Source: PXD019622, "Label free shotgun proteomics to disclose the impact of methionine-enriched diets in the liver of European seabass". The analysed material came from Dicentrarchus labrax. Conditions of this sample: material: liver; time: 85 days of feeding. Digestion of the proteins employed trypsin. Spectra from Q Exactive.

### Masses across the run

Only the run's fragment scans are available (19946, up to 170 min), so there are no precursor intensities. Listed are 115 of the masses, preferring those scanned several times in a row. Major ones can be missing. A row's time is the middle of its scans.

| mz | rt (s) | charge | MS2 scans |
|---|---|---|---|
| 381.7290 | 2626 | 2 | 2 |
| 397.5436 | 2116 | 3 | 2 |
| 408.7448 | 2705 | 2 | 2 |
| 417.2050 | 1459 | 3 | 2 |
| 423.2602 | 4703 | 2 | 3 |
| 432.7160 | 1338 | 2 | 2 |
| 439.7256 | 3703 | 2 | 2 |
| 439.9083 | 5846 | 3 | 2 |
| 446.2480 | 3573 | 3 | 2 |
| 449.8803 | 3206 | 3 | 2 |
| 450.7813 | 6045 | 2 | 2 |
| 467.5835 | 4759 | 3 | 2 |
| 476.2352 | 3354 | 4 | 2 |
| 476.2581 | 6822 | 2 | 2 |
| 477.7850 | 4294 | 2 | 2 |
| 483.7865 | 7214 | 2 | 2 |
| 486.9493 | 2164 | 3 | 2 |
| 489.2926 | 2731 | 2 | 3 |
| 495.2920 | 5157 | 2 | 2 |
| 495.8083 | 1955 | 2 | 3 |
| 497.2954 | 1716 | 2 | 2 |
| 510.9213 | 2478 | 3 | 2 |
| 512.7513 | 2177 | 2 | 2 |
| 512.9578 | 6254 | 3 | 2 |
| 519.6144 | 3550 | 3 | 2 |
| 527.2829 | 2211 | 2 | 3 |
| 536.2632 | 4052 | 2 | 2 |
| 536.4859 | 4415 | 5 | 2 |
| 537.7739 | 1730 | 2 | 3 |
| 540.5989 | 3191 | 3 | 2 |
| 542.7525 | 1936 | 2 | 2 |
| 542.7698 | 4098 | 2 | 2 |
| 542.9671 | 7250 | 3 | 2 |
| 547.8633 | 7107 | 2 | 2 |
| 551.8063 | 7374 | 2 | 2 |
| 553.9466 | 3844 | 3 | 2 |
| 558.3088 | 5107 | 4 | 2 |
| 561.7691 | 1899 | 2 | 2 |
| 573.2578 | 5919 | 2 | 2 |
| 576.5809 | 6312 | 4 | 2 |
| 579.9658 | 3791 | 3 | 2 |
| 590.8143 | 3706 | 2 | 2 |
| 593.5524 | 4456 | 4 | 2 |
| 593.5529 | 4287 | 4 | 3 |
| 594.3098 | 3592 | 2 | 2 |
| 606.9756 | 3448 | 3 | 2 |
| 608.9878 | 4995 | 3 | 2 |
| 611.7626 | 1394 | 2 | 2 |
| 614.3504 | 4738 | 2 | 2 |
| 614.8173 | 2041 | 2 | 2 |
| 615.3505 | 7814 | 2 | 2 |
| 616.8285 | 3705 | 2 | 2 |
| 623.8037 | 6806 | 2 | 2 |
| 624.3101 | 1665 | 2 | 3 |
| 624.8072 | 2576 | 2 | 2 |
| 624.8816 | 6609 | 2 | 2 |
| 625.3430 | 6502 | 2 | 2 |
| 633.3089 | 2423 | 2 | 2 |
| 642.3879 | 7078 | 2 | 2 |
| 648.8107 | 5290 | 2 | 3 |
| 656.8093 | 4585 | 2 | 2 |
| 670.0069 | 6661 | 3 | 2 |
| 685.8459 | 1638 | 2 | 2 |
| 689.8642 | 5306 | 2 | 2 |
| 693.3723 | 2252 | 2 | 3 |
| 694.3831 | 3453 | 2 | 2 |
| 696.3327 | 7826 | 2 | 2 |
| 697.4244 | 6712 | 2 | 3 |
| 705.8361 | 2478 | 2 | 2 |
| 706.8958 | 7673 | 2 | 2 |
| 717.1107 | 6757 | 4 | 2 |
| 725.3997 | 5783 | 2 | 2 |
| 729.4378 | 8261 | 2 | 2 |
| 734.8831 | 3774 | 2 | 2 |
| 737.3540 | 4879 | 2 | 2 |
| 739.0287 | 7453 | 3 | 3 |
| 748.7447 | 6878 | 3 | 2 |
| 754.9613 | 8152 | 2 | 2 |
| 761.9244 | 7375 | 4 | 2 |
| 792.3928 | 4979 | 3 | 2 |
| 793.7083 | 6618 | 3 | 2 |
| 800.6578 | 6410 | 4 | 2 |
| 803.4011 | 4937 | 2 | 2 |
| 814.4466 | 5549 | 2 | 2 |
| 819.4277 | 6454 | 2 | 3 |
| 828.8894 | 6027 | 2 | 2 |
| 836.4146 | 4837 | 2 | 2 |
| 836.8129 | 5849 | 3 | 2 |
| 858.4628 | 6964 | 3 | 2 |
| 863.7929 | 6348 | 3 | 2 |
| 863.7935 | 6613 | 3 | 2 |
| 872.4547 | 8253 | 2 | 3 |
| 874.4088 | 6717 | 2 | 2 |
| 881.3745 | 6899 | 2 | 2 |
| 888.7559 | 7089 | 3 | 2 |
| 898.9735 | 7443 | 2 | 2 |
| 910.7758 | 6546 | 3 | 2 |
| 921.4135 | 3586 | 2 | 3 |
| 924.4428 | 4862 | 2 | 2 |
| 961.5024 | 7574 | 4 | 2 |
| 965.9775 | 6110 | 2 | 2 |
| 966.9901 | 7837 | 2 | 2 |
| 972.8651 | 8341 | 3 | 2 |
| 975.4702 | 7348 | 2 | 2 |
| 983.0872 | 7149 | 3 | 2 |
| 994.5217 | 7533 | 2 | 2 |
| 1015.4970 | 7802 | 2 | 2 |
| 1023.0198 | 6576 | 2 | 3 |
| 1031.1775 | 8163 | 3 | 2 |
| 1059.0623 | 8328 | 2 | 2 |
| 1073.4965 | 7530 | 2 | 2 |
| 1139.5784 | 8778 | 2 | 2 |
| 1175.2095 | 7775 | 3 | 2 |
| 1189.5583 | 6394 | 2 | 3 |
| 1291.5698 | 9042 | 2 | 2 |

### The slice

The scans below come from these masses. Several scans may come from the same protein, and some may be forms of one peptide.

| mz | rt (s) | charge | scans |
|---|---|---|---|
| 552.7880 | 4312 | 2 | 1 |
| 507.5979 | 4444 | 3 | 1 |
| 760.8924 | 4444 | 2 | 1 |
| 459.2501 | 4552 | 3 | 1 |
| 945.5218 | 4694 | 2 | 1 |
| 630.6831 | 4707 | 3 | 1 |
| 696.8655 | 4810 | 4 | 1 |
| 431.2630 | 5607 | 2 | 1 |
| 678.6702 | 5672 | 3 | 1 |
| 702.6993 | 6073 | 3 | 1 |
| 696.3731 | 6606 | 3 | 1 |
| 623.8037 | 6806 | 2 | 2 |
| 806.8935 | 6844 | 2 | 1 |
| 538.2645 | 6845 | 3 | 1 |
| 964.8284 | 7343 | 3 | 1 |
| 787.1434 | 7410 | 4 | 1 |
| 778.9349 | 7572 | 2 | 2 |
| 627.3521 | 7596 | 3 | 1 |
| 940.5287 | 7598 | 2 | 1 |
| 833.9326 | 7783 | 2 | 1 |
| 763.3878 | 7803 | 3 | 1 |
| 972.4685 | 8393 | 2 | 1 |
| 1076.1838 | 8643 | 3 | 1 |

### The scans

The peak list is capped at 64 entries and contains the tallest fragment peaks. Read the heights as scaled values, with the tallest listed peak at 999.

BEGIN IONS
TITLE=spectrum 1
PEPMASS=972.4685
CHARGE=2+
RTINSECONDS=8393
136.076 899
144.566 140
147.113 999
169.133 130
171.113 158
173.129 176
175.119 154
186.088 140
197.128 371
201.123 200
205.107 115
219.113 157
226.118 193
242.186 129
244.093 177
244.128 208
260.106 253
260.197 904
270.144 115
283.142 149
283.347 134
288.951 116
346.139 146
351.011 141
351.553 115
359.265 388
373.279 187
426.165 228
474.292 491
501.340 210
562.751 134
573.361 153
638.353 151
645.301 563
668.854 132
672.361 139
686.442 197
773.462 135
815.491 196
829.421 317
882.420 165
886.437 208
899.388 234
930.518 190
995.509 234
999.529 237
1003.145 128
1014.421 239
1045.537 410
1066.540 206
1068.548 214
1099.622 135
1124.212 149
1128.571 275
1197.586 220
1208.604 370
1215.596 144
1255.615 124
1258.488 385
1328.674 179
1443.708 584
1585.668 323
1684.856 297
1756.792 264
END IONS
Assignments: 147.113 is y(1) +K, 260.197 is y(2) +L, 359.265 is y(3) +V, 474.292 is y(4) +D, 573.361 is y(5) +V, 686.442 is y(6) +L, 815.491 is y(7) +E, 930.518 is y(8) +D, 1045.537 is y(9) +D, 1208.604 is y(10) +Y, 668.854 is y(11)^2 +K, 346.139 is b(3) +[-17.0265]-QAY, 899.388 is b(7), 1014.421 is b(8) +D, 1258.488 is b(10) +DE, 1585.668 is b(13) +LVD, 242.186 is y(2)-H2O, 244.128 is internal DK, 426.165 is internal YFD, 136.076 is imm Y
Potential peptides:
#1 [-17.0265]-QAYFDKYDDELVDVLK 0.99

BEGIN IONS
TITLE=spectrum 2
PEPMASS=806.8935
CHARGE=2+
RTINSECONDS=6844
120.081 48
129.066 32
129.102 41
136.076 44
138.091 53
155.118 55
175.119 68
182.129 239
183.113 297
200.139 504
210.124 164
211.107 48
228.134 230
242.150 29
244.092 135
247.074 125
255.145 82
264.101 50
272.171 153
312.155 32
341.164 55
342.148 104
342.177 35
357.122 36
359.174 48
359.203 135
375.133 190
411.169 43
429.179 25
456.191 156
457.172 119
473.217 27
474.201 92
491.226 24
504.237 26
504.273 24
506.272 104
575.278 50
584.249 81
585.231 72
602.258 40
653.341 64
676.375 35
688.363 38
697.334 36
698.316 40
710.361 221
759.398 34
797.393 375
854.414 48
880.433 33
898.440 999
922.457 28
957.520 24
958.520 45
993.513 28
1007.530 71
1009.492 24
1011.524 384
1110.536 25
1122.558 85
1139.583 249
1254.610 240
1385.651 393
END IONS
Assignments: 175.119 is y(1) +R, 272.171 is y(2) +P, 359.203 is y(3) +S, 506.272 is y(4) +F, 653.341 is y(5) +F, 710.361 is y(6) +G, 797.393 is y(7) +S, 898.440 is y(8) +T, 1011.524 is y(9) +I, 1139.583 is y(10) +Q, 1254.610 is y(11) +D, 1385.651 is y(12) +M, 228.134 is b(2) +QV, 359.174 is b(3) +M, 474.201 is b(4) +D, 602.258 is b(5) +Q, 255.145 is y(2)-NH3, 342.177 is y(3)-NH3, 880.433 is y(8)-H2O, 993.513 is y(9)-H2O, 1122.558 is y(10)-NH3, 210.124 is b(2)-H2O, 211.107 is b(2)-NH3, 341.164 is b(3)-H2O, 342.148 is b(3)-NH3, 456.191 is b(4)-H2O, 457.172 is b(4)-NH3, 584.249 is b(5)-H2O, 585.231 is b(5)-NH3, 697.334 is b(6)-H2O, 698.316 is b(6)-NH3, 200.139 is a(2), 242.150 is internal QI, 244.092 is internal DQ, 247.074 is internal MD, 375.133 is internal MDQ, 120.081 is imm F
Potential peptides:
#1 QVMDQITSGFFSPR 0.99

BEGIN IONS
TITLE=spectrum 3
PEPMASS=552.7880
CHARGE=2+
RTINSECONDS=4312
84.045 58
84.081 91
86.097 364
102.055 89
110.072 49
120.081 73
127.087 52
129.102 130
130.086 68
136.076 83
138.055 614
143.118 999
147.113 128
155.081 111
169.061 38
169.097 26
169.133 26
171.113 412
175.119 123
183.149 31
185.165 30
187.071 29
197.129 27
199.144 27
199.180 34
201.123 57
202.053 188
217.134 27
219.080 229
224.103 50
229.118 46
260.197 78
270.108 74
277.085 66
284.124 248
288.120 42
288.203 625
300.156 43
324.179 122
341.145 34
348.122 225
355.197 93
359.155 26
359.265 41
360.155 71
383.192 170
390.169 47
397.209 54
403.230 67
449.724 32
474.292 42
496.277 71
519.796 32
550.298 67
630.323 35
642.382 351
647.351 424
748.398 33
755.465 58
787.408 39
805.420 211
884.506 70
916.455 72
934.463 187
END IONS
Assignments: 175.119 is y(1) +R, 288.203 is y(2) +L, 403.230 is y(3) +D, 550.298 is y(4) +F, 647.351 is y(5) +P, 324.179 is y(5)^2, 748.398 is y(6) +T, 805.420 is y(7) +G, 934.463 is y(8) +E, 171.113 is b(2) +AV, 300.156 is b(3) +E, 630.323 is y(5)-NH3, 787.408 is y(7)-H2O, 916.455 is y(8)-H2O, 143.118 is a(2), 169.061 is internal EG-H2O, 187.071 is internal EG, 201.123 is internal VE-CO, 229.118 is internal VE, 270.108 is internal EGT-H2O, 288.120 is internal EGT, 360.155 is internal PFD, 84.045 is imm E-H2O, 86.097 is imm L/I, 102.055 is imm E, 120.081 is imm F
Potential peptides:
#1 AVEGTPFDLR 0.99

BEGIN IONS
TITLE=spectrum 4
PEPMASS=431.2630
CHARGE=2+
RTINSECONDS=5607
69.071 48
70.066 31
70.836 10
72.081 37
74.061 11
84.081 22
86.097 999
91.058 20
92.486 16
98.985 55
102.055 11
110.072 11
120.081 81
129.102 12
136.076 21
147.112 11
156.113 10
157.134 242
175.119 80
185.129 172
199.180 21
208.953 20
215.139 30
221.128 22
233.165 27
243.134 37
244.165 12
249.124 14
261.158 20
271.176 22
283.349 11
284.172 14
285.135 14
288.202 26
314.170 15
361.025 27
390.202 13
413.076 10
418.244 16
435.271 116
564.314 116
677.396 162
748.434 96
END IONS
Assignments: 175.119 is y(1) +R, 288.202 is y(2) +L, 435.271 is y(3) +F, 564.314 is y(4) +E, 677.396 is y(5) +L, 748.434 is y(6) +A, 185.129 is b(2) +IA, 271.176 is y(2)-NH3, 418.244 is y(3)-NH3, 157.134 is a(2), 215.139 is internal LE-CO, 233.165 is internal FL-CO, 243.134 is internal LE, 261.158 is internal FL, 314.170 is internal ALE, 390.202 is internal LEF, 86.097 is imm L/I, 102.055 is imm E, 120.081 is imm F
Potential peptides:
#1 IALEFLR 0.95

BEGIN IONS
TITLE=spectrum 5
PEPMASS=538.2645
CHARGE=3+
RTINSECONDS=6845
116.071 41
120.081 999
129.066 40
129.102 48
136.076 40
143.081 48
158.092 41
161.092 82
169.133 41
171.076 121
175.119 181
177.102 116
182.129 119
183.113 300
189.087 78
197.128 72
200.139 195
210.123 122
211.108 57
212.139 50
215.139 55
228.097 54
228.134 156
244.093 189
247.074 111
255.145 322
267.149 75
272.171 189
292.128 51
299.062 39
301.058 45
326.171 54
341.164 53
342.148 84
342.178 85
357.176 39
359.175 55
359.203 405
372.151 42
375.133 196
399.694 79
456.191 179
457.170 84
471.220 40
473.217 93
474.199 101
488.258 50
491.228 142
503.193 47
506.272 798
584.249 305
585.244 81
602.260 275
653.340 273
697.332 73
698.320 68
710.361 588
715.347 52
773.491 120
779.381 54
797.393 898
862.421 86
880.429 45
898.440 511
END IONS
Same neutral mass as scan 2, in a different charge state and at about the same time. Shared peaks include that scan's y(1), y(2), y(3), y(4), y(5), y(6), y(7) and y(8).
Assignments: 175.119 is y(1) +R, 272.171 is y(2) +P, 359.203 is y(3) +S, 506.272 is y(4) +F, 653.340 is y(5) +F, 710.361 is y(6) +G, 797.393 is y(7) +S, 898.440 is y(8) +T, 228.134 is b(2) +QV, 359.175 is b(3) +M, 474.199 is b(4) +D, 602.260 is b(5) +Q, 715.347 is b(6) +I, 158.092 is y(1)-NH3, 255.145 is y(2)-NH3, 342.178 is y(3)-NH3, 488.258 is y(4)-H2O, 779.381 is y(7)-H2O, 880.429 is y(8)-H2O, 210.123 is b(2)-H2O, 211.108 is b(2)-NH3, 341.164 is b(3)-H2O, 342.148 is b(3)-NH3, 456.191 is b(4)-H2O, 457.170 is b(4)-NH3, 584.249 is b(5)-H2O, 697.332 is b(6)-H2O, 698.320 is b(6)-NH3, 200.139 is a(2), 161.092 is internal TS-CO, 171.076 is internal TS-H2O, 189.087 is internal TS, 197.128 is internal IT-H2O, 215.139 is internal IT, 244.093 is internal DQ, 247.074 is internal MD, 292.128 is internal SGF, 357.176 is internal DQI, 375.133 is internal MDQ, 120.081 is imm F
Potential peptides:
#1 QVMDQITSGFFSPR 0.99

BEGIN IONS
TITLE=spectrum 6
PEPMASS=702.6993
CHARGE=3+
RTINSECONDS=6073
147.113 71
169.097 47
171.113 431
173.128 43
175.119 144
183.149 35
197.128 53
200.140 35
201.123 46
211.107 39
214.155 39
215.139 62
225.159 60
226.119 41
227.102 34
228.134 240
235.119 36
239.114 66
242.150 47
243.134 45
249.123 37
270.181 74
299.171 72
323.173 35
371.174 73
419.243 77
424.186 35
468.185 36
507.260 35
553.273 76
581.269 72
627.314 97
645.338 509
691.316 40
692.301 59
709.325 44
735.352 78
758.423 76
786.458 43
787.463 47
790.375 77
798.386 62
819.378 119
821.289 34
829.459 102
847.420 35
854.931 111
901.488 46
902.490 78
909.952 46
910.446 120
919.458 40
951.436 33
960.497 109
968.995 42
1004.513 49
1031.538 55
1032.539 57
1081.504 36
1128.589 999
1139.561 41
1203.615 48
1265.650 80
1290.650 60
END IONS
Assignments: 175.119 is y(1) +R, 419.243 is y(3) +LM, 645.338 is y(5) +PE, 323.173 is y(5)^2, 758.423 is y(6) +I, 829.459 is y(7) +A, 960.497 is y(8) +M, 1031.538 is y(9) +A, 1128.589 is y(10) +P, 1265.650 is y(11) +H, 798.386 is y(14)^2 +NDT, 854.931 is y(15)^2 +L, 171.113 is b(2) +VA, 270.181 is b(3) +V, 909.952 is y(16)-H2O^2, 910.446 is y(16)-NH3^2, 169.097 is internal PA, 200.140 is internal VQ-CO, 214.155 is internal QL-CO, 215.139 is internal EL-CO, 227.102 is internal PE, 228.134 is internal VQ, 235.119 is internal HP, 239.114 is internal TH, 242.150 is internal QL, 243.134 is internal EL, 299.171 is internal AVQ, 371.174 is internal PAMA, 468.185 is internal NDTH, 1032.539 is y(9) isotope
Potential peptides:
#1 VAVQLNDTHPAMAIPELMR 0.99

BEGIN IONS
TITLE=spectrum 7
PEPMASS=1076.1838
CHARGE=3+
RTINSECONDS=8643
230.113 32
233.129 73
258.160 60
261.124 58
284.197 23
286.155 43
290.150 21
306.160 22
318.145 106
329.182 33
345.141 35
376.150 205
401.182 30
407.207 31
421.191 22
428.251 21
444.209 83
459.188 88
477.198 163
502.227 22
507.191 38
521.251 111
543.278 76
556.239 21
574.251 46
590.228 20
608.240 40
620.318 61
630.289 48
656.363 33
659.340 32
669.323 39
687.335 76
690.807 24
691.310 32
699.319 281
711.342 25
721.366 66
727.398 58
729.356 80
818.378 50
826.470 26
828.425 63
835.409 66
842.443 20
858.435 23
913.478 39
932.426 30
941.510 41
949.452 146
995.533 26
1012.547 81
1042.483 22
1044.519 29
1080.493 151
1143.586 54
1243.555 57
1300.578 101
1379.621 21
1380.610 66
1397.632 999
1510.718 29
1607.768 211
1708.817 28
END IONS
Assignments: 306.160 is y(2) +MR, 407.207 is y(3) +T, 521.251 is y(4) +N, 620.318 is y(5) +V, 721.366 is y(6) +T, 835.409 is y(7) +N, 949.452 is y(8) +N, 1080.493 is y(9) +M, 1243.555 is y(10) +Y, 1300.578 is y(11) +G, 1397.632 is y(12) +P, 699.319 is y(12)^2, 1510.718 is y(13) +I, 1607.768 is y(14) +P, 1708.817 is y(15) +T, 1042.483 is y(18)^2 +PYD, 286.155 is b(2) +WV, 401.182 is b(3) +D, 502.227 is b(4) +T, 630.289 is b(5) +Q, 729.356 is b(6) +V, 828.425 is b(7) +V, 941.510 is b(8) +L, 1012.547 is b(9) +A, 1143.586 is b(10) +M, 818.378 is y(7)-NH3, 932.426 is y(8)-NH3, 1379.621 is y(12)-H2O, 1380.610 is y(12)-NH3, 690.807 is y(12)-NH3^2, 711.342 is b(6)-H2O, 258.160 is a(2), 230.113 is internal TQ, 233.129 is internal PY-CO, 261.124 is internal PY, 284.197 is internal VLA, 318.145 is internal PGY, 329.182 is internal TQV, 345.141 is internal DTQ, 376.150 is internal PYD, 428.251 is internal TQVV, 444.209 is internal VDTQ, 477.198 is internal PYDT, 507.191 is internal MPYD, 574.251 is internal PYDTP, 687.335 is internal PYDTPI, 691.310 is y(12)-NH3^2 isotope
Potential peptides:
#1 WVDTQVVLAMPYDTPIPGYMNNTVNTMR 0.99

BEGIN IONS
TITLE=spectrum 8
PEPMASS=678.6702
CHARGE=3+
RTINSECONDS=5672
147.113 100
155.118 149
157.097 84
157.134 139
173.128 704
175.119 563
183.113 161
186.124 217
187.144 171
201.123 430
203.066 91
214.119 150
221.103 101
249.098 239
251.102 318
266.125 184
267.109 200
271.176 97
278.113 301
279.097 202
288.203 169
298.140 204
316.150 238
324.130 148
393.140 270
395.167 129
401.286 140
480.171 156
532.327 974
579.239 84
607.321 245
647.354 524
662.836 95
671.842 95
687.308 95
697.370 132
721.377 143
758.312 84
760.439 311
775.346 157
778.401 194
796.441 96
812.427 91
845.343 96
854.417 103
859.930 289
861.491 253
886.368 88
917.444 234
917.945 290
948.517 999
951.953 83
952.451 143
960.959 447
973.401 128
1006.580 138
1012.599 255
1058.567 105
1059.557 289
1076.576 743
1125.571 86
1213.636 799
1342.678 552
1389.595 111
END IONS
Assignments: 175.119 is y(1) +R, 288.203 is y(2) +L, 401.286 is y(3) +L, 532.327 is y(4) +M, 647.354 is y(5) +D, 760.439 is y(6) +I, 861.491 is y(7) +T, 948.517 is y(8) +S, 1076.576 is y(9) +Q, 1213.636 is y(10) +H, 607.321 is y(10)^2, 1342.678 is y(11) +E, 671.842 is y(11)^2, 721.377 is y(12)^2 +V, 778.401 is y(13)^2 +N, 859.930 is y(14)^2 +Y, 917.444 is y(15)^2 +D, 960.959 is y(16)^2 +S, 201.123 is b(2) +LS, 316.150 is b(3) +D, 271.176 is y(2)-NH3, 1058.567 is y(9)-H2O, 1059.557 is y(9)-NH3, 662.836 is y(11)-H2O^2, 951.953 is y(16)-H2O^2, 952.451 is y(16)-NH3^2, 183.113 is b(2)-H2O, 298.140 is b(3)-H2O, 173.128 is a(2), 186.124 is internal NV-CO, 203.066 is internal SD, 214.119 is internal NV, 249.098 is internal EH-H2O, 251.102 is internal DY-CO, 266.125 is internal HQ, 267.109 is internal EH, 278.113 is internal YN, 279.097 is internal DY, 393.140 is internal DYN, 395.167 is internal EHQ, 480.171 is internal SDYN, 917.945 is y(15)^2 isotope
Potential peptides:
#1 LSDYNVEHQSTIDMLLR 0.99

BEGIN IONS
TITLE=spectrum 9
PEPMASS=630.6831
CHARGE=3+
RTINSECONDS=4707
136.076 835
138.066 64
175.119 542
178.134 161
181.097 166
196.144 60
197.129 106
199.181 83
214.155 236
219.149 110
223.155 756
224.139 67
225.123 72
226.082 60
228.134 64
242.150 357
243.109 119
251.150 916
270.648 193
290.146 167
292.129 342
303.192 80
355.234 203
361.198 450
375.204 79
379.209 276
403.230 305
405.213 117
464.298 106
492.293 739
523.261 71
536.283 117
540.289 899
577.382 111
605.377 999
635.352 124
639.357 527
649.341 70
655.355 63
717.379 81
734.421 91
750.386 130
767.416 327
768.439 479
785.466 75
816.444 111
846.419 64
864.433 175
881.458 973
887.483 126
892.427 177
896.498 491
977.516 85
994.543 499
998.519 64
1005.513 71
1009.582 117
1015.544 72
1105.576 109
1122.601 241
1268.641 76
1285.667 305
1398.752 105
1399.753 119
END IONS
Assignments: 175.119 is y(1) +R, 290.146 is y(2) +D, 403.230 is y(3) +L, 540.289 is y(4) +H, 270.648 is y(4)^2, 639.357 is y(5) +V, 767.416 is y(6) +Q, 881.458 is y(7) +N, 994.543 is y(8) +I, 1122.601 is y(9) +Q, 1285.667 is y(10) +Y, 1398.752 is y(11) +I, 251.150 is b(2) +HL, 379.209 is b(3) +Q, 492.293 is b(4) +I, 605.377 is b(5) +I, 303.192 is b(5)^2, 768.439 is b(6) +Y, 896.498 is b(7) +Q, 1009.582 is b(8) +I, 523.261 is y(4)-NH3, 750.386 is y(6)-NH3, 375.204 is y(6)-H2O^2, 864.433 is y(7)-NH3, 977.516 is y(8)-NH3, 1105.576 is y(9)-NH3, 1268.641 is y(10)-NH3, 361.198 is b(3)-H2O, 223.155 is a(2), 464.298 is a(4), 577.382 is a(5), 214.155 is internal LQ-CO, 228.134 is internal IN, 242.150 is internal LQ, 243.109 is internal NQ, 292.129 is internal YQ, 355.234 is internal LQI, 405.213 is internal IYQ, 136.076 is imm Y, 1399.753 is y(11) isotope
Potential peptides:
#1 HLQIIYQINQVHLDR 0.99

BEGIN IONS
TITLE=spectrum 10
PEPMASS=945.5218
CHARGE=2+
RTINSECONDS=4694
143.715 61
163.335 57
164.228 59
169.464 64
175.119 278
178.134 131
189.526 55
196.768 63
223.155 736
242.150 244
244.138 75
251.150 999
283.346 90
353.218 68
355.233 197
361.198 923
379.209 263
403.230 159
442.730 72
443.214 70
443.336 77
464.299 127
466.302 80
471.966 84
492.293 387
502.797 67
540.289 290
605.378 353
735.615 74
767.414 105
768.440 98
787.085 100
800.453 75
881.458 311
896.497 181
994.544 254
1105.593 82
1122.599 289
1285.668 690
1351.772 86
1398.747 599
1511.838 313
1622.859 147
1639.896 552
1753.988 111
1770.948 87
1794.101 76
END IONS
Same neutral mass as scan 9, in a different charge state and at about the same time. The peaks in common include scan 9's y(3), y(4), y(6), y(7), y(8), y(9), y(10) and y(11).
Assignments: 175.119 is y(1) +R, 403.230 is y(3) +LD, 540.289 is y(4) +H, 767.414 is y(6) +QV, 881.458 is y(7) +N, 994.544 is y(8) +I, 1122.599 is y(9) +Q, 1285.668 is y(10) +Y, 1398.747 is y(11) +I, 1511.838 is y(12) +I, 1639.896 is y(13) +Q, 251.150 is b(2) +HL, 379.209 is b(3) +Q, 492.293 is b(4) +I, 605.378 is b(5) +I, 768.440 is b(6) +Y, 896.497 is b(7) +Q, 1622.859 is y(13)-NH3, 361.198 is b(3)-H2O, 223.155 is a(2), 464.299 is a(4), 242.150 is internal LQ, 355.233 is internal LQI
Potential peptides:
#1 HLQIIYQINQVHLDR 0.99

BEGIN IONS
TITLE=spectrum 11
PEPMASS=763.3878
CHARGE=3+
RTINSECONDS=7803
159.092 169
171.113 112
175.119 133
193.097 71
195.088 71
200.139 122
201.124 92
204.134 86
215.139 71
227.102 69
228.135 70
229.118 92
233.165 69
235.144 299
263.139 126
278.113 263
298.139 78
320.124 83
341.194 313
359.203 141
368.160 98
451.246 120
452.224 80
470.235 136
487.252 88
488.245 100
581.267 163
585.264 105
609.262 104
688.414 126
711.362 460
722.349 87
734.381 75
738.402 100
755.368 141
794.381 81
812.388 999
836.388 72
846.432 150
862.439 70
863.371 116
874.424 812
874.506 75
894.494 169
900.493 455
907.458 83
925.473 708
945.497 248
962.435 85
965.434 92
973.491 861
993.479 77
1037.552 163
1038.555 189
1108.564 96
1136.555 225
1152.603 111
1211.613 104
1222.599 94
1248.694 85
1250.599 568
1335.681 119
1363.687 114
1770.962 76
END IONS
Assignments: 204.134 is y(2) +GK, 341.194 is y(3) +H, 470.235 is y(4) +E, 585.264 is y(5) +D, 755.368 is y(7) +GL, 812.388 is y(8) +G, 925.473 is y(9) +I, 1038.555 is y(10) +I, 1152.603 is y(11) +N, 451.246 is b(3) +RFF, 711.362 is b(5) +PY, 874.424 is b(6) +Y, 973.491 is b(7) +V, 487.252 is b(7)^2, 1136.555 is b(8) +Y, 1250.599 is b(9) +N, 1363.687 is b(10) +I, 452.224 is y(4)-H2O, 794.381 is y(8)-H2O, 907.458 is y(9)-H2O, 846.432 is a(6), 945.497 is a(7), 1108.564 is a(8), 1222.599 is a(9), 1335.681 is a(10), 171.113 is internal IG, 195.088 is internal HG, 200.139 is internal NI-CO, 201.124 is internal LD-CO, 228.135 is internal NI, 229.118 is internal LD, 235.144 is internal YV-CO, 263.139 is internal YV, 278.113 is internal YN
Potential peptides:
#1 RFFPYYVYNIIGGLDEHGK 0.99

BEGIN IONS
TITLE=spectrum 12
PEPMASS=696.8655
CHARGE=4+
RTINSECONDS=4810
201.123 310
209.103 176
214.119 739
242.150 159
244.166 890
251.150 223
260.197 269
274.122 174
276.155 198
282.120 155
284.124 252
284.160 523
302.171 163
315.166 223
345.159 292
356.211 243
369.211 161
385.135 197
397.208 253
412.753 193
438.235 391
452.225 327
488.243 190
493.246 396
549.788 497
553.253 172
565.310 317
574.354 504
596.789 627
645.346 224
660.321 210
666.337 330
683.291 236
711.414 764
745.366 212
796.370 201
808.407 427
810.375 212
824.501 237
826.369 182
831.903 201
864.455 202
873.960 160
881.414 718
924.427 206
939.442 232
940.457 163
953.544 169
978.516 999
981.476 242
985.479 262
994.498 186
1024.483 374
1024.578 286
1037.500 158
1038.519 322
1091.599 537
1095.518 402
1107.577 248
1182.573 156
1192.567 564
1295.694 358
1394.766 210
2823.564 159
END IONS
Assignments: 260.197 is y(2) +IK, 244.166 is y(4)^2 +NI, 574.354 is y(5) +S, 711.414 is y(6) +H, 356.211 is y(6)^2, 824.501 is y(7) +I, 412.753 is y(7)^2, 953.544 is y(8) +E, 1024.578 is y(9) +A, 1295.694 is y(12) +N[+0.9840]GV, 1394.766 is y(13) +V, 873.960 is y(17)^2, 214.119 is b(2) +VN, 345.159 is b(3) +M, 553.253 is b(5) +AH, 666.337 is b(6) +L, 826.369 is b(7) +C[+57.0215], 1038.519 is b(9) +IV, 1182.573 is b(11) +GS, 660.321 is b(12)^2 +H, 745.366 is b(14)^2 +AV, 1107.577 is y(21)-H2O^2, 282.120 is internal GSH, 315.166 is internal SNI, 452.225 is internal IHSN
Potential peptides:
#1 VNMAHLC[+57.0215]IVGSHAVN[+0.9840]GVAEIHSNIIK 0.95

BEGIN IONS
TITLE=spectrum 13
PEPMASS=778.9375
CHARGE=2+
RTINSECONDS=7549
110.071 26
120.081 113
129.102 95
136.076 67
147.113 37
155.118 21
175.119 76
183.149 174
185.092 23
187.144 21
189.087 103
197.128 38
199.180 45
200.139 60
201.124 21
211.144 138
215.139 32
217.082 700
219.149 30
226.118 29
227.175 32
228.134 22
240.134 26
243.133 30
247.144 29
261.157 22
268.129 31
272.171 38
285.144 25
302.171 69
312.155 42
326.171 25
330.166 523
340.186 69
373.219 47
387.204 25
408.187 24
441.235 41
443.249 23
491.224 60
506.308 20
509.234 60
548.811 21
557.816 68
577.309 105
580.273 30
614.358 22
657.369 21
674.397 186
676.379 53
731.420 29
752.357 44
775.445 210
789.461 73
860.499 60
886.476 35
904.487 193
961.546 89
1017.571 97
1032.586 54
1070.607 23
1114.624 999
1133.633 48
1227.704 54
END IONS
Assignments: 175.119 is y(1) +R, 506.308 is y(4) +FAI, 674.397 is y(6) +PA, 775.445 is y(7) +T, 904.487 is y(8) +E, 1017.571 is y(9) +L, 1114.624 is y(10) +P, 557.816 is y(10)^2, 1227.704 is y(11) +L, 614.358 is y(11)^2, 217.082 is b(2) +SE, 330.166 is b(3) +I, 443.249 is b(4) +L, 657.369 is y(6)-NH3, 886.476 is y(8)-H2O, 548.811 is y(10)-H2O^2, 312.155 is b(3)-H2O, 189.087 is a(2), 302.171 is a(3), 183.149 is internal LP-CO, 199.180 is internal IL-CO, 211.144 is internal LP, 215.139 is internal EI-CO, 227.175 is internal IL, 243.133 is internal EI, 340.186 is internal PLE, 387.204 is internal PAFA, 441.235 is internal PLET, 120.081 is imm F
Potential peptides:
#1 SEILPLETPAFAIR 0.99

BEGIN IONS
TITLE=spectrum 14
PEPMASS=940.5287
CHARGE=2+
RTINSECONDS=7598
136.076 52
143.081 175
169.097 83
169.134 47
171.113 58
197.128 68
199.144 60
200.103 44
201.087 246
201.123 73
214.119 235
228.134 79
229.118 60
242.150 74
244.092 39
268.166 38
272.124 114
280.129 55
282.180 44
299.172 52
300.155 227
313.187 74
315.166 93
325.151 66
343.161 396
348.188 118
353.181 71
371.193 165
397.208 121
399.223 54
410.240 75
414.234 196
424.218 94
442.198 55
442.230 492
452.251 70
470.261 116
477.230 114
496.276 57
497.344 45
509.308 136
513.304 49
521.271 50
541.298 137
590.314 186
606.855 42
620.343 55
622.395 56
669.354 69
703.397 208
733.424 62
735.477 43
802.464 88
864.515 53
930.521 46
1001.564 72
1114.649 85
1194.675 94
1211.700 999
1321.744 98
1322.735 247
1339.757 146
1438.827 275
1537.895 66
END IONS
Assignments: 348.188 is y(3) +NSK, 477.230 is y(4) +E, 590.314 is y(5) +L, 703.397 is y(6) +L, 802.464 is y(7) +V, 930.521 is y(8) +Q, 1001.564 is y(9) +A, 1114.649 is y(10) +L, 1211.700 is y(11) +P, 1339.757 is y(12) +Q, 1438.827 is y(13) +V, 1537.895 is y(14) +V, 143.081 is b(2) +AA, 214.119 is b(3) +A, 343.161 is b(4) +E, 442.230 is b(5) +V, 541.298 is b(6) +V, 669.354 is b(7) +Q, 1194.675 is y(11)-NH3, 1321.744 is y(12)-H2O, 1322.735 is y(12)-NH3, 325.151 is b(4)-H2O, 424.218 is b(5)-H2O, 315.166 is a(4), 414.234 is a(5), 513.304 is a(6), 199.144 is internal VV, 200.103 is internal AQ, 201.087 is internal AE, 201.123 is internal EV-CO, 228.134 is internal VQ, 229.118 is internal EV, 244.092 is internal EN, 272.124 is internal AAE, 282.180 is internal PLA, 299.172 is internal AQV, 300.155 is internal AEV, 313.187 is internal LAQ, 371.193 is internal AAEV, 399.223 is internal AEVV, 410.240 is internal QPLA, 470.261 is internal LLEN, 509.308 is internal PLAQV, 622.395 is internal PLAQVL
Potential peptides:
#1 AAAEVVQPLAQVLLENSK 0.99

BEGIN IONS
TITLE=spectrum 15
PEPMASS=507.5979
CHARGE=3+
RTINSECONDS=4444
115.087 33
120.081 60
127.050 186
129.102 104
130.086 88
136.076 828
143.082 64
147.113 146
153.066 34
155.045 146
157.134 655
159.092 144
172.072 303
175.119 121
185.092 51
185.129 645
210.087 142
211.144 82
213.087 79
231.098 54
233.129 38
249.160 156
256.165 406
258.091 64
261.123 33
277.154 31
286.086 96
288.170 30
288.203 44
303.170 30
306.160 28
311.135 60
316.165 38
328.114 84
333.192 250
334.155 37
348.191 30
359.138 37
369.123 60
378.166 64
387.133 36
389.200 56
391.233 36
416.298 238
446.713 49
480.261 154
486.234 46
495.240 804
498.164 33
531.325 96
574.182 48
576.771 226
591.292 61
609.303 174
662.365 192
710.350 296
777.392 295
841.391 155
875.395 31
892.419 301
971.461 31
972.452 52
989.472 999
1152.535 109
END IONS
Assignments: 175.119 is y(1) +R, 288.203 is y(2) +L, 416.298 is y(3) +K, 531.325 is y(4) +D, 662.365 is y(5) +M, 777.392 is y(6) +D, 389.200 is y(6)^2, 892.419 is y(7) +D, 446.713 is y(7)^2, 989.472 is y(8) +P, 495.240 is y(8)^2, 1152.535 is y(9) +Y, 576.771 is y(9)^2, 185.129 is b(2) +IA, 256.165 is b(3) +A, 875.395 is y(7)-NH3, 971.461 is y(8)-H2O, 486.234 is y(8)-H2O^2, 972.452 is b(9)-H2O, 157.134 is a(2), 115.087 is internal AA-CO, 143.082 is internal AA, 185.092 is internal PD-CO, 213.087 is internal PD, 233.129 is internal YP-CO, 249.160 is internal LY-CO, 261.123 is internal YP, 277.154 is internal LY, 328.114 is internal PDD, 348.191 is internal ALY, 574.182 is internal PDDMD, 136.076 is imm Y
Potential peptides:
#1 IAALYPDDMDKLR 0.99

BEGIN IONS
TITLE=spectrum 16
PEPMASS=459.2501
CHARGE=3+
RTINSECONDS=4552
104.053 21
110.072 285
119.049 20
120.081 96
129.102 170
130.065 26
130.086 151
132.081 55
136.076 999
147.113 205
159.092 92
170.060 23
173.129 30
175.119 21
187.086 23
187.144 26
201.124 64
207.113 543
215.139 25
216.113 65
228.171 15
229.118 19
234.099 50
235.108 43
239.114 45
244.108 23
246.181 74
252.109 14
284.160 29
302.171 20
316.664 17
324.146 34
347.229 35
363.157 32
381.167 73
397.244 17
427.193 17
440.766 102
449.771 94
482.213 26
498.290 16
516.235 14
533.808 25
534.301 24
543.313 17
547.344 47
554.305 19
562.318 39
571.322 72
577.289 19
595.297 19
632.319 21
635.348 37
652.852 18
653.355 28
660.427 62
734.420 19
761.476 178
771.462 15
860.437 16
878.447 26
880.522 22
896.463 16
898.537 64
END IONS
Assignments: 147.113 is y(1) +K, 246.181 is y(2) +V, 347.229 is y(3) +T, 547.344 is y(5) +SL, 660.427 is y(6) +L, 761.476 is y(7) +T, 898.537 is y(8) +H, 449.771 is y(8)^2, 571.322 is y(10)^2 +GW, 652.852 is y(11)^2 +Y, 235.108 is b(2) +AY, 129.102 is y(1)-H2O, 130.086 is y(1)-NH3, 228.171 is y(2)-H2O, 880.522 is y(8)-H2O, 440.766 is y(8)-H2O^2, 533.808 is y(9)-H2O^2, 534.301 is y(9)-NH3^2, 562.318 is y(10)-H2O^2, 207.113 is a(2), 173.129 is internal LS-CO, 187.144 is internal TL-CO, 201.124 is internal LS, 215.139 is internal TL, 216.113 is internal GW-CO, 239.114 is internal HT, 244.108 is internal GW, 284.160 is internal TLS-H2O, 302.171 is internal TLS, 324.146 is internal WH, 381.167 is internal GWH, 482.213 is internal GWHT, 110.072 is imm H, 136.076 is imm Y, 159.092 is imm W, 653.355 is y(11)^2 isotope
Potential peptides:
#1 AYGWHTLSLTVK 0.99

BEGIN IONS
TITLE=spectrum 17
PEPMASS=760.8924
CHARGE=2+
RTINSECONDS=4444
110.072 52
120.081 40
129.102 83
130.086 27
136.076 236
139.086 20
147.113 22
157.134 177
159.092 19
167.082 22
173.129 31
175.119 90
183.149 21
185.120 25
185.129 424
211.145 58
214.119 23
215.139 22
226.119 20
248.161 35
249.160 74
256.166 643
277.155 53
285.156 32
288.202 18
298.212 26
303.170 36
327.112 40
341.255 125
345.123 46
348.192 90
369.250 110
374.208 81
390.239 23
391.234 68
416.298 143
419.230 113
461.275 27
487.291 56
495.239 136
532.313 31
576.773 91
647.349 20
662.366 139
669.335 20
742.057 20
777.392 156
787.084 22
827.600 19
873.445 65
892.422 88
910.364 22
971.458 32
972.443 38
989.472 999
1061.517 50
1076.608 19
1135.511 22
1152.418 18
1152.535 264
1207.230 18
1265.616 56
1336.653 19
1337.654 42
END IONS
The same neutral mass as scan 15, at another charge and at about the same time. The peaks in common include scan 15's y(3), y(5), y(6), y(7), y(8), y(8)^2, y(9) and y(9)^2.
Assignments: 175.119 is y(1) +R, 288.202 is y(2) +L, 416.298 is y(3) +K, 662.366 is y(5) +MD, 777.392 is y(6) +D, 892.422 is y(7) +D, 989.472 is y(8) +P, 495.239 is y(8)^2, 1152.535 is y(9) +Y, 576.773 is y(9)^2, 1265.616 is y(10) +L, 1336.653 is y(11) +A, 185.129 is b(2) +IA, 256.166 is b(3) +A, 369.250 is b(4) +L, 532.313 is b(5) +Y, 971.458 is y(8)-H2O, 1135.511 is y(9)-NH3, 972.443 is b(9)-H2O, 157.134 is a(2), 341.255 is a(4), 249.160 is internal LY-CO, 277.155 is internal LY, 348.192 is internal ALY, 374.208 is internal LYP, 419.230 is internal AALY, 136.076 is imm Y
Potential peptides:
#1 IAALYPDDMDKLR 0.99

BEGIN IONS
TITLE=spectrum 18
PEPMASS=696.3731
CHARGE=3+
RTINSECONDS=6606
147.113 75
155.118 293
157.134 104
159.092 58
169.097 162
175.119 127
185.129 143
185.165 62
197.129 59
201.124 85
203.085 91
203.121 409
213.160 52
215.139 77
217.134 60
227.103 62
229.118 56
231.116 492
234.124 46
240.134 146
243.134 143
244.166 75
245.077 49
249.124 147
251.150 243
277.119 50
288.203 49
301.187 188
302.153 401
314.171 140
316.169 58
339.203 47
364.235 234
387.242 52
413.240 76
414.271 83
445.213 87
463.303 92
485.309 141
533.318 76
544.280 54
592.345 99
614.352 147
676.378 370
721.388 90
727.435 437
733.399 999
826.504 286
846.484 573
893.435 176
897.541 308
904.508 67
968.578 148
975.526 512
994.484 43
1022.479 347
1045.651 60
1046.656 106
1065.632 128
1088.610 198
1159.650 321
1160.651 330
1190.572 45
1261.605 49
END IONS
Assignments: 147.113 is y(1) +K, 244.166 is y(2) +P, 301.187 is y(3) +G, 414.271 is y(4) +L, 485.309 is y(5) +A, 614.352 is y(6) +E, 727.435 is y(7) +I, 826.504 is y(8) +V, 897.541 is y(9) +A, 968.578 is y(10) +A, 1065.632 is y(11) +P, 533.318 is y(11)^2, 251.150 is b(2) +LH, 364.235 is b(3) +I, 463.303 is b(4) +V, 592.345 is b(5) +E, 721.388 is b(6) +E, 893.435 is b(8) +GD, 1022.479 is b(9) +E, 1190.572 is b(11) +PA, 1261.605 is b(12) +A, 994.484 is a(9), 240.134 is internal PAA, 314.171 is internal IEA, 339.203 is internal PAAV, 413.240 is internal AVIE
Potential peptides:
#1 LHIVEEGDEPAAVIEALGPK 0.99

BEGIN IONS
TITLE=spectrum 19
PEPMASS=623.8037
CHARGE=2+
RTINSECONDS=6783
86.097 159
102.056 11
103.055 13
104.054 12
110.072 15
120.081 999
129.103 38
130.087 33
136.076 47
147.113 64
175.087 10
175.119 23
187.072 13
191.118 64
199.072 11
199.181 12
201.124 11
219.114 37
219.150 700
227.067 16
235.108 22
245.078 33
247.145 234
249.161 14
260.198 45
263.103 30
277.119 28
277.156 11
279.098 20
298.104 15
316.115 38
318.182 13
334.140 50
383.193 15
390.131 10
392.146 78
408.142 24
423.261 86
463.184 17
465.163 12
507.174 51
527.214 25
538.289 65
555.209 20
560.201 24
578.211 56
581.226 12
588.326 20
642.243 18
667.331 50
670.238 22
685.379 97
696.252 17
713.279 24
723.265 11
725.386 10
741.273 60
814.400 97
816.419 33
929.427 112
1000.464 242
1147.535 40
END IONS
Assignments: 147.113 is y(1) +K, 260.198 is y(2) +I, 423.261 is y(3) +Y, 538.289 is y(4) +D, 667.331 is y(5) +E, 814.400 is y(6) +F, 929.427 is y(7) +D, 1000.464 is y(8) +A, 1147.535 is y(9) +F, 247.145 is b(2) +VF, 318.182 is b(3) +A, 129.103 is y(1)-H2O, 130.087 is y(1)-NH3, 219.150 is a(2), 187.072 is internal AD, 191.118 is internal FA-CO, 219.114 is internal FA, 227.067 is internal ED-H2O, 235.108 is internal DF-CO, 245.078 is internal ED, 249.161 is internal YI-CO, 263.103 is internal DF, 277.119 is internal FE, 277.156 is internal YI, 279.098 is internal DY, 334.140 is internal FAD, 390.131 is internal EDY-H2O, 392.146 is internal DFE, 408.142 is internal EDY, 463.184 is internal ADFE, 507.174 is internal DFED, 555.209 is internal FEDY, 86.097 is imm L/I, 102.056 is imm E, 120.081 is imm F, 136.076 is imm Y
Potential peptides:
#1 VFADFEDYIK 0.99

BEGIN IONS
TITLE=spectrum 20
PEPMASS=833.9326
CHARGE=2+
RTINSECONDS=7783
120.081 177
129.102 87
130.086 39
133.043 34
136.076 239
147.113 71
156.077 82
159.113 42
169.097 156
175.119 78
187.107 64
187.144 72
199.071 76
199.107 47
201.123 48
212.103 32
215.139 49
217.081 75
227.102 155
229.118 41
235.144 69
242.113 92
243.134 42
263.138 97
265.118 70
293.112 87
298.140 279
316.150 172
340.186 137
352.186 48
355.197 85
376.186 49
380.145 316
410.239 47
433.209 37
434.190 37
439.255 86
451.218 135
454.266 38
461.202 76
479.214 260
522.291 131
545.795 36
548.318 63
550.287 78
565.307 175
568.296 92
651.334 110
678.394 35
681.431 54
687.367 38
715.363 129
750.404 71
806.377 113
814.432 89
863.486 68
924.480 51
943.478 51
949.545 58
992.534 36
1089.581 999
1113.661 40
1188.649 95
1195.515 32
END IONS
Assignments: 147.113 is y(1) +K, 522.291 is y(4) +FVE, 651.334 is y(5) +E, 750.404 is y(6) +V, 863.486 is y(7) +I, 992.534 is y(8) +E, 1089.581 is y(9) +P, 1188.649 is y(10) +V, 187.107 is b(2) +VS, 316.150 is b(3) +E, 479.214 is b(4) +Y, 129.102 is y(1)-H2O, 130.086 is y(1)-NH3, 169.097 is b(2)-H2O, 298.140 is b(3)-H2O, 461.202 is b(4)-H2O, 159.113 is a(2), 451.218 is a(4), 199.071 is internal SE-H2O, 199.107 is internal PE-CO, 201.123 is internal VE-CO, 215.139 is internal EI-CO, 217.081 is internal SE, 227.102 is internal PE, 229.118 is internal VE, 235.144 is internal YV-CO, 243.134 is internal EI, 263.138 is internal YV, 265.118 is internal EY-CO, 293.112 is internal EY, 340.186 is internal PEI, 376.186 is internal VEF, 380.145 is internal SEY, 439.255 is internal VPEI, 568.296 is internal PEIVE, 715.363 is internal PEIVEF, 120.081 is imm F, 136.076 is imm Y
Potential peptides:
#1 VSEYVPEIVEFVEK 0.99

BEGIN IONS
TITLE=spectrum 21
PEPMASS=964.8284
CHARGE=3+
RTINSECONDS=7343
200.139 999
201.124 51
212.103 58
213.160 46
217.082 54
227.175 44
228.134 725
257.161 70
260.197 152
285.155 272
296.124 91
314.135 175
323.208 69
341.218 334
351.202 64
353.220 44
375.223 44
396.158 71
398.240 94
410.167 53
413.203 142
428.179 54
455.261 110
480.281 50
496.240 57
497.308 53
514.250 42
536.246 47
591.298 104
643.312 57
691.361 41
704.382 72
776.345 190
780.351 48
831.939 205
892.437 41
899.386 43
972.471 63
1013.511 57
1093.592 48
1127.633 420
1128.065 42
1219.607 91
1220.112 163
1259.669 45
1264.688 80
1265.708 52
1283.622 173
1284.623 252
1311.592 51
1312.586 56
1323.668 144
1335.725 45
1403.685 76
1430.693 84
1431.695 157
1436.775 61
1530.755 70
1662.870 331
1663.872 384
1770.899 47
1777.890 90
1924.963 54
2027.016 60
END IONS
Assignments: 260.197 is y(2) +LK, 375.223 is y(3) +D, 591.298 is y(5) +SE, 704.382 is y(6) +L, 1127.633 is y(10), 1264.688 is y(11) +H, 1335.725 is y(12) +A, 1436.775 is y(13) +T, 1662.870 is y(15) +PE, 831.939 is y(15)^2, 1777.890 is y(16) +D, 1924.963 is y(17) +F, 1013.511 is y(18)^2 +T, 1219.607 is y(22)^2, 228.134 is b(2) +NI, 341.218 is b(3) +L, 455.261 is b(4) +N, 323.208 is b(3)-H2O, 200.139 is a(2), 201.124 is internal VT, 212.103 is internal NP, 213.160 is internal LV, 217.082 is internal SE, 227.175 is internal IL, 296.124 is internal PSE-H2O, 314.135 is internal PSE, 413.203 is internal PSEV, 428.179 is internal NPSE, 514.250 is internal PSEVT, 536.246 is internal PETAH, 1220.112 is y(22)^2 isotope, 1663.872 is y(15) isotope
Potential peptides:
#1 NILNPSEVTFDPETAHPNLVLSEDLK 0.99

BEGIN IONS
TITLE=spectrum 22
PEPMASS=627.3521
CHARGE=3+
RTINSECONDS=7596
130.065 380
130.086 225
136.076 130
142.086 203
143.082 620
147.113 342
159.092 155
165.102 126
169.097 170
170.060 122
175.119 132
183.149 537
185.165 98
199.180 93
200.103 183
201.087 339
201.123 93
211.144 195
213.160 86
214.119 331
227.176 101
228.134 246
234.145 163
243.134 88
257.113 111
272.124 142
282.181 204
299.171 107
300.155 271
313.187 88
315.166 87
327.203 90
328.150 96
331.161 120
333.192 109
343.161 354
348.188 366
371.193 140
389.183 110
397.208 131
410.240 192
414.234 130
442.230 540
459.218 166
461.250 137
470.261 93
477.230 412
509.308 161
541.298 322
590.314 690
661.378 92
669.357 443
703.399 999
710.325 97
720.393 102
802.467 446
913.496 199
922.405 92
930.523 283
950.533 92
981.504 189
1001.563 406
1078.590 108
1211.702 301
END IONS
The same neutral mass as scan 14, at another charge and at about the same time. The peaks in common include that scan's y(3), y(4), y(5), y(6), y(7), y(8), y(9) and y(11).
Assignments: 147.113 is y(1) +K, 234.145 is y(2) +S, 348.188 is y(3) +N, 477.230 is y(4) +E, 590.314 is y(5) +L, 703.399 is y(6) +L, 802.467 is y(7) +V, 930.523 is y(8) +Q, 1001.563 is y(9) +A, 1211.702 is y(11) +PL, 143.082 is b(2) +AA, 214.119 is b(3) +A, 343.161 is b(4) +E, 442.230 is b(5) +V, 541.298 is b(6) +V, 669.357 is b(7) +Q, 950.533 is b(10) +PLA, 1078.590 is b(11) +Q, 130.086 is y(1)-NH3, 331.161 is y(3)-NH3, 459.218 is y(4)-H2O, 913.496 is y(8)-NH3, 661.378 is y(12)-H2O^2, 315.166 is a(4), 414.234 is a(5), 183.149 is internal PL-CO, 185.165 is internal VL-CO, 199.180 is internal LL-CO, 200.103 is internal AQ, 201.087 is internal AE, 211.144 is internal PL, 213.160 is internal VL, 227.176 is internal LL, 228.134 is internal VQ, 243.134 is internal LE, 272.124 is internal AAE, 282.181 is internal PLA, 299.171 is internal AQV, 300.155 is internal AEV, 313.187 is internal LAQ, 327.203 is internal VVQ, 371.193 is internal AAEV, 410.240 is internal QPLA, 470.261 is internal LLEN, 509.308 is internal PLAQV
Potential peptides:
#1 AAAEVVQPLAQVLLENSK 0.99

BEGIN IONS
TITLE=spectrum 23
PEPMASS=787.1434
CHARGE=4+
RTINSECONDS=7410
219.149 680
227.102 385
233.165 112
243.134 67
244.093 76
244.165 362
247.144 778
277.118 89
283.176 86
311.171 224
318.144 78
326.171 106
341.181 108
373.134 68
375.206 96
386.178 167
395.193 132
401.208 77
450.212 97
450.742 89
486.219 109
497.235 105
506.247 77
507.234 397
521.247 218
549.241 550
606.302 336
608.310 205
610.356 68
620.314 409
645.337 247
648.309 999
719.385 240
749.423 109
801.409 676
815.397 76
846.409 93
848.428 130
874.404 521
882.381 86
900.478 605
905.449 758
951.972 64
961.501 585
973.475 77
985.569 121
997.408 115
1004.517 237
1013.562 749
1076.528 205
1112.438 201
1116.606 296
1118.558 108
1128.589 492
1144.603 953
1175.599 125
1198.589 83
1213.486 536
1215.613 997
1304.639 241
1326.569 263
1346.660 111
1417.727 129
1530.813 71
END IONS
Assignments: 645.337 is y(5), 1128.589 is y(10), 846.409 is y(15)-NH3^2, 318.144 is b(3)-H2O
Potential peptides:
#1 TSFESFPDKVAVQLNDTHPAMAIPELMR with an M+1 precursor 0.45
#2 TSFESFPDKVAVQLN[+0.9840]DTHPAMAIPELMR 0.10

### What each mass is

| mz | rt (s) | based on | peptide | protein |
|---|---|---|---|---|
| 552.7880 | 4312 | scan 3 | AVEGTPFDLR | galm |
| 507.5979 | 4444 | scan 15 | IAALYPDDMDKLR | pygl |
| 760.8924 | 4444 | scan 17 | IAALYPDDMDKLR | pygl |
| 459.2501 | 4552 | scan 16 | AYGWHTLSLTVK | galcb |
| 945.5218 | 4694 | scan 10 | HLQIIYQINQVHLDR | pygl |
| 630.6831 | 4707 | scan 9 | HLQIIYQINQVHLDR | pygl |
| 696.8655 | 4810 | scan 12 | VNMAHLC[+57.0215]IVGSHAVN[+0.9840]GVAEIHSNIIK | pygl |
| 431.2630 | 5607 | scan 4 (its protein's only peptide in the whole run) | IALEFLR | COMM domain-containing protein (A0A8P4GLW4) (rests on one peptide) |
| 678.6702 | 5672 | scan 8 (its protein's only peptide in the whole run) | LSDYNVEHQSTIDMLLR | ISG15 ubiquitin like modifier (A0A8P4KRP9) (rests on one peptide) |
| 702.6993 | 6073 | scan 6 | VAVQLNDTHPAMAIPELMR | pygl |
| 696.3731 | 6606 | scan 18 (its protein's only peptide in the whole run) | LHIVEEGDEPAAVIEALGPK | Scinderin like b (A0A8C4EKS0) (rests on one peptide) |
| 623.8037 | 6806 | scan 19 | VFADFEDYIK | pygl |
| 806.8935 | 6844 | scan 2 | QVMDQITSGFFSPR | pygl |
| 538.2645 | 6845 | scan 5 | QVMDQITSGFFSPR | pygl |
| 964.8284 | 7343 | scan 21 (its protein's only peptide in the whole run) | NILNPSEVTFDPETAHPNLVLSEDLK | Uncharacterized protein (E6ZFI1) (rests on one peptide) |
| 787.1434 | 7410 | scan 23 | TSFESFPDKVAVQLNDTHPAMAIPELMR with an M+1 precursor (only a guess) | pygl, if the peptide is right |
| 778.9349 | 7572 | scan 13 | SEILPLETPAFAIR | gmps |
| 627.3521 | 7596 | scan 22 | AAAEVVQPLAQVLLENSK | cars1 |
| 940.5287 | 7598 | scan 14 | AAAEVVQPLAQVLLENSK | cars1 |
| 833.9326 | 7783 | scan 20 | VSEYVPEIVEFVEK | cars1 |
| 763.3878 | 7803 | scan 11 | RFFPYYVYNIIGGLDEHGK | beta 1 |
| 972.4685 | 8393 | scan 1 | [-17.0265]-QAYFDKYDDELVDVLK | anxa13 |
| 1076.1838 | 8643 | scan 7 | WVDTQVVLAMPYDTPIPGYMNNTVNTMR | pygl |

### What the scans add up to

- Scans 2, 5, 6, 7, 9, 10, 12, 15, 17 and 19: 7 peptides of Alpha-1,4 glucan phosphorylase (pygl, A0A8C4IMS3). These scans cover residues 255-282, 371-389, 437-464, 477-502, 778-791 and 811-820 of its 892 residues. Scan 23 may belong here too.
- Scans 14, 20 and 22: 2 peptides of Cysteine--tRNA ligase, cytoplasmic (cars1, A0A8C4EUS7). These scans cover residues 263-280 and 330-343 of its 833 residues.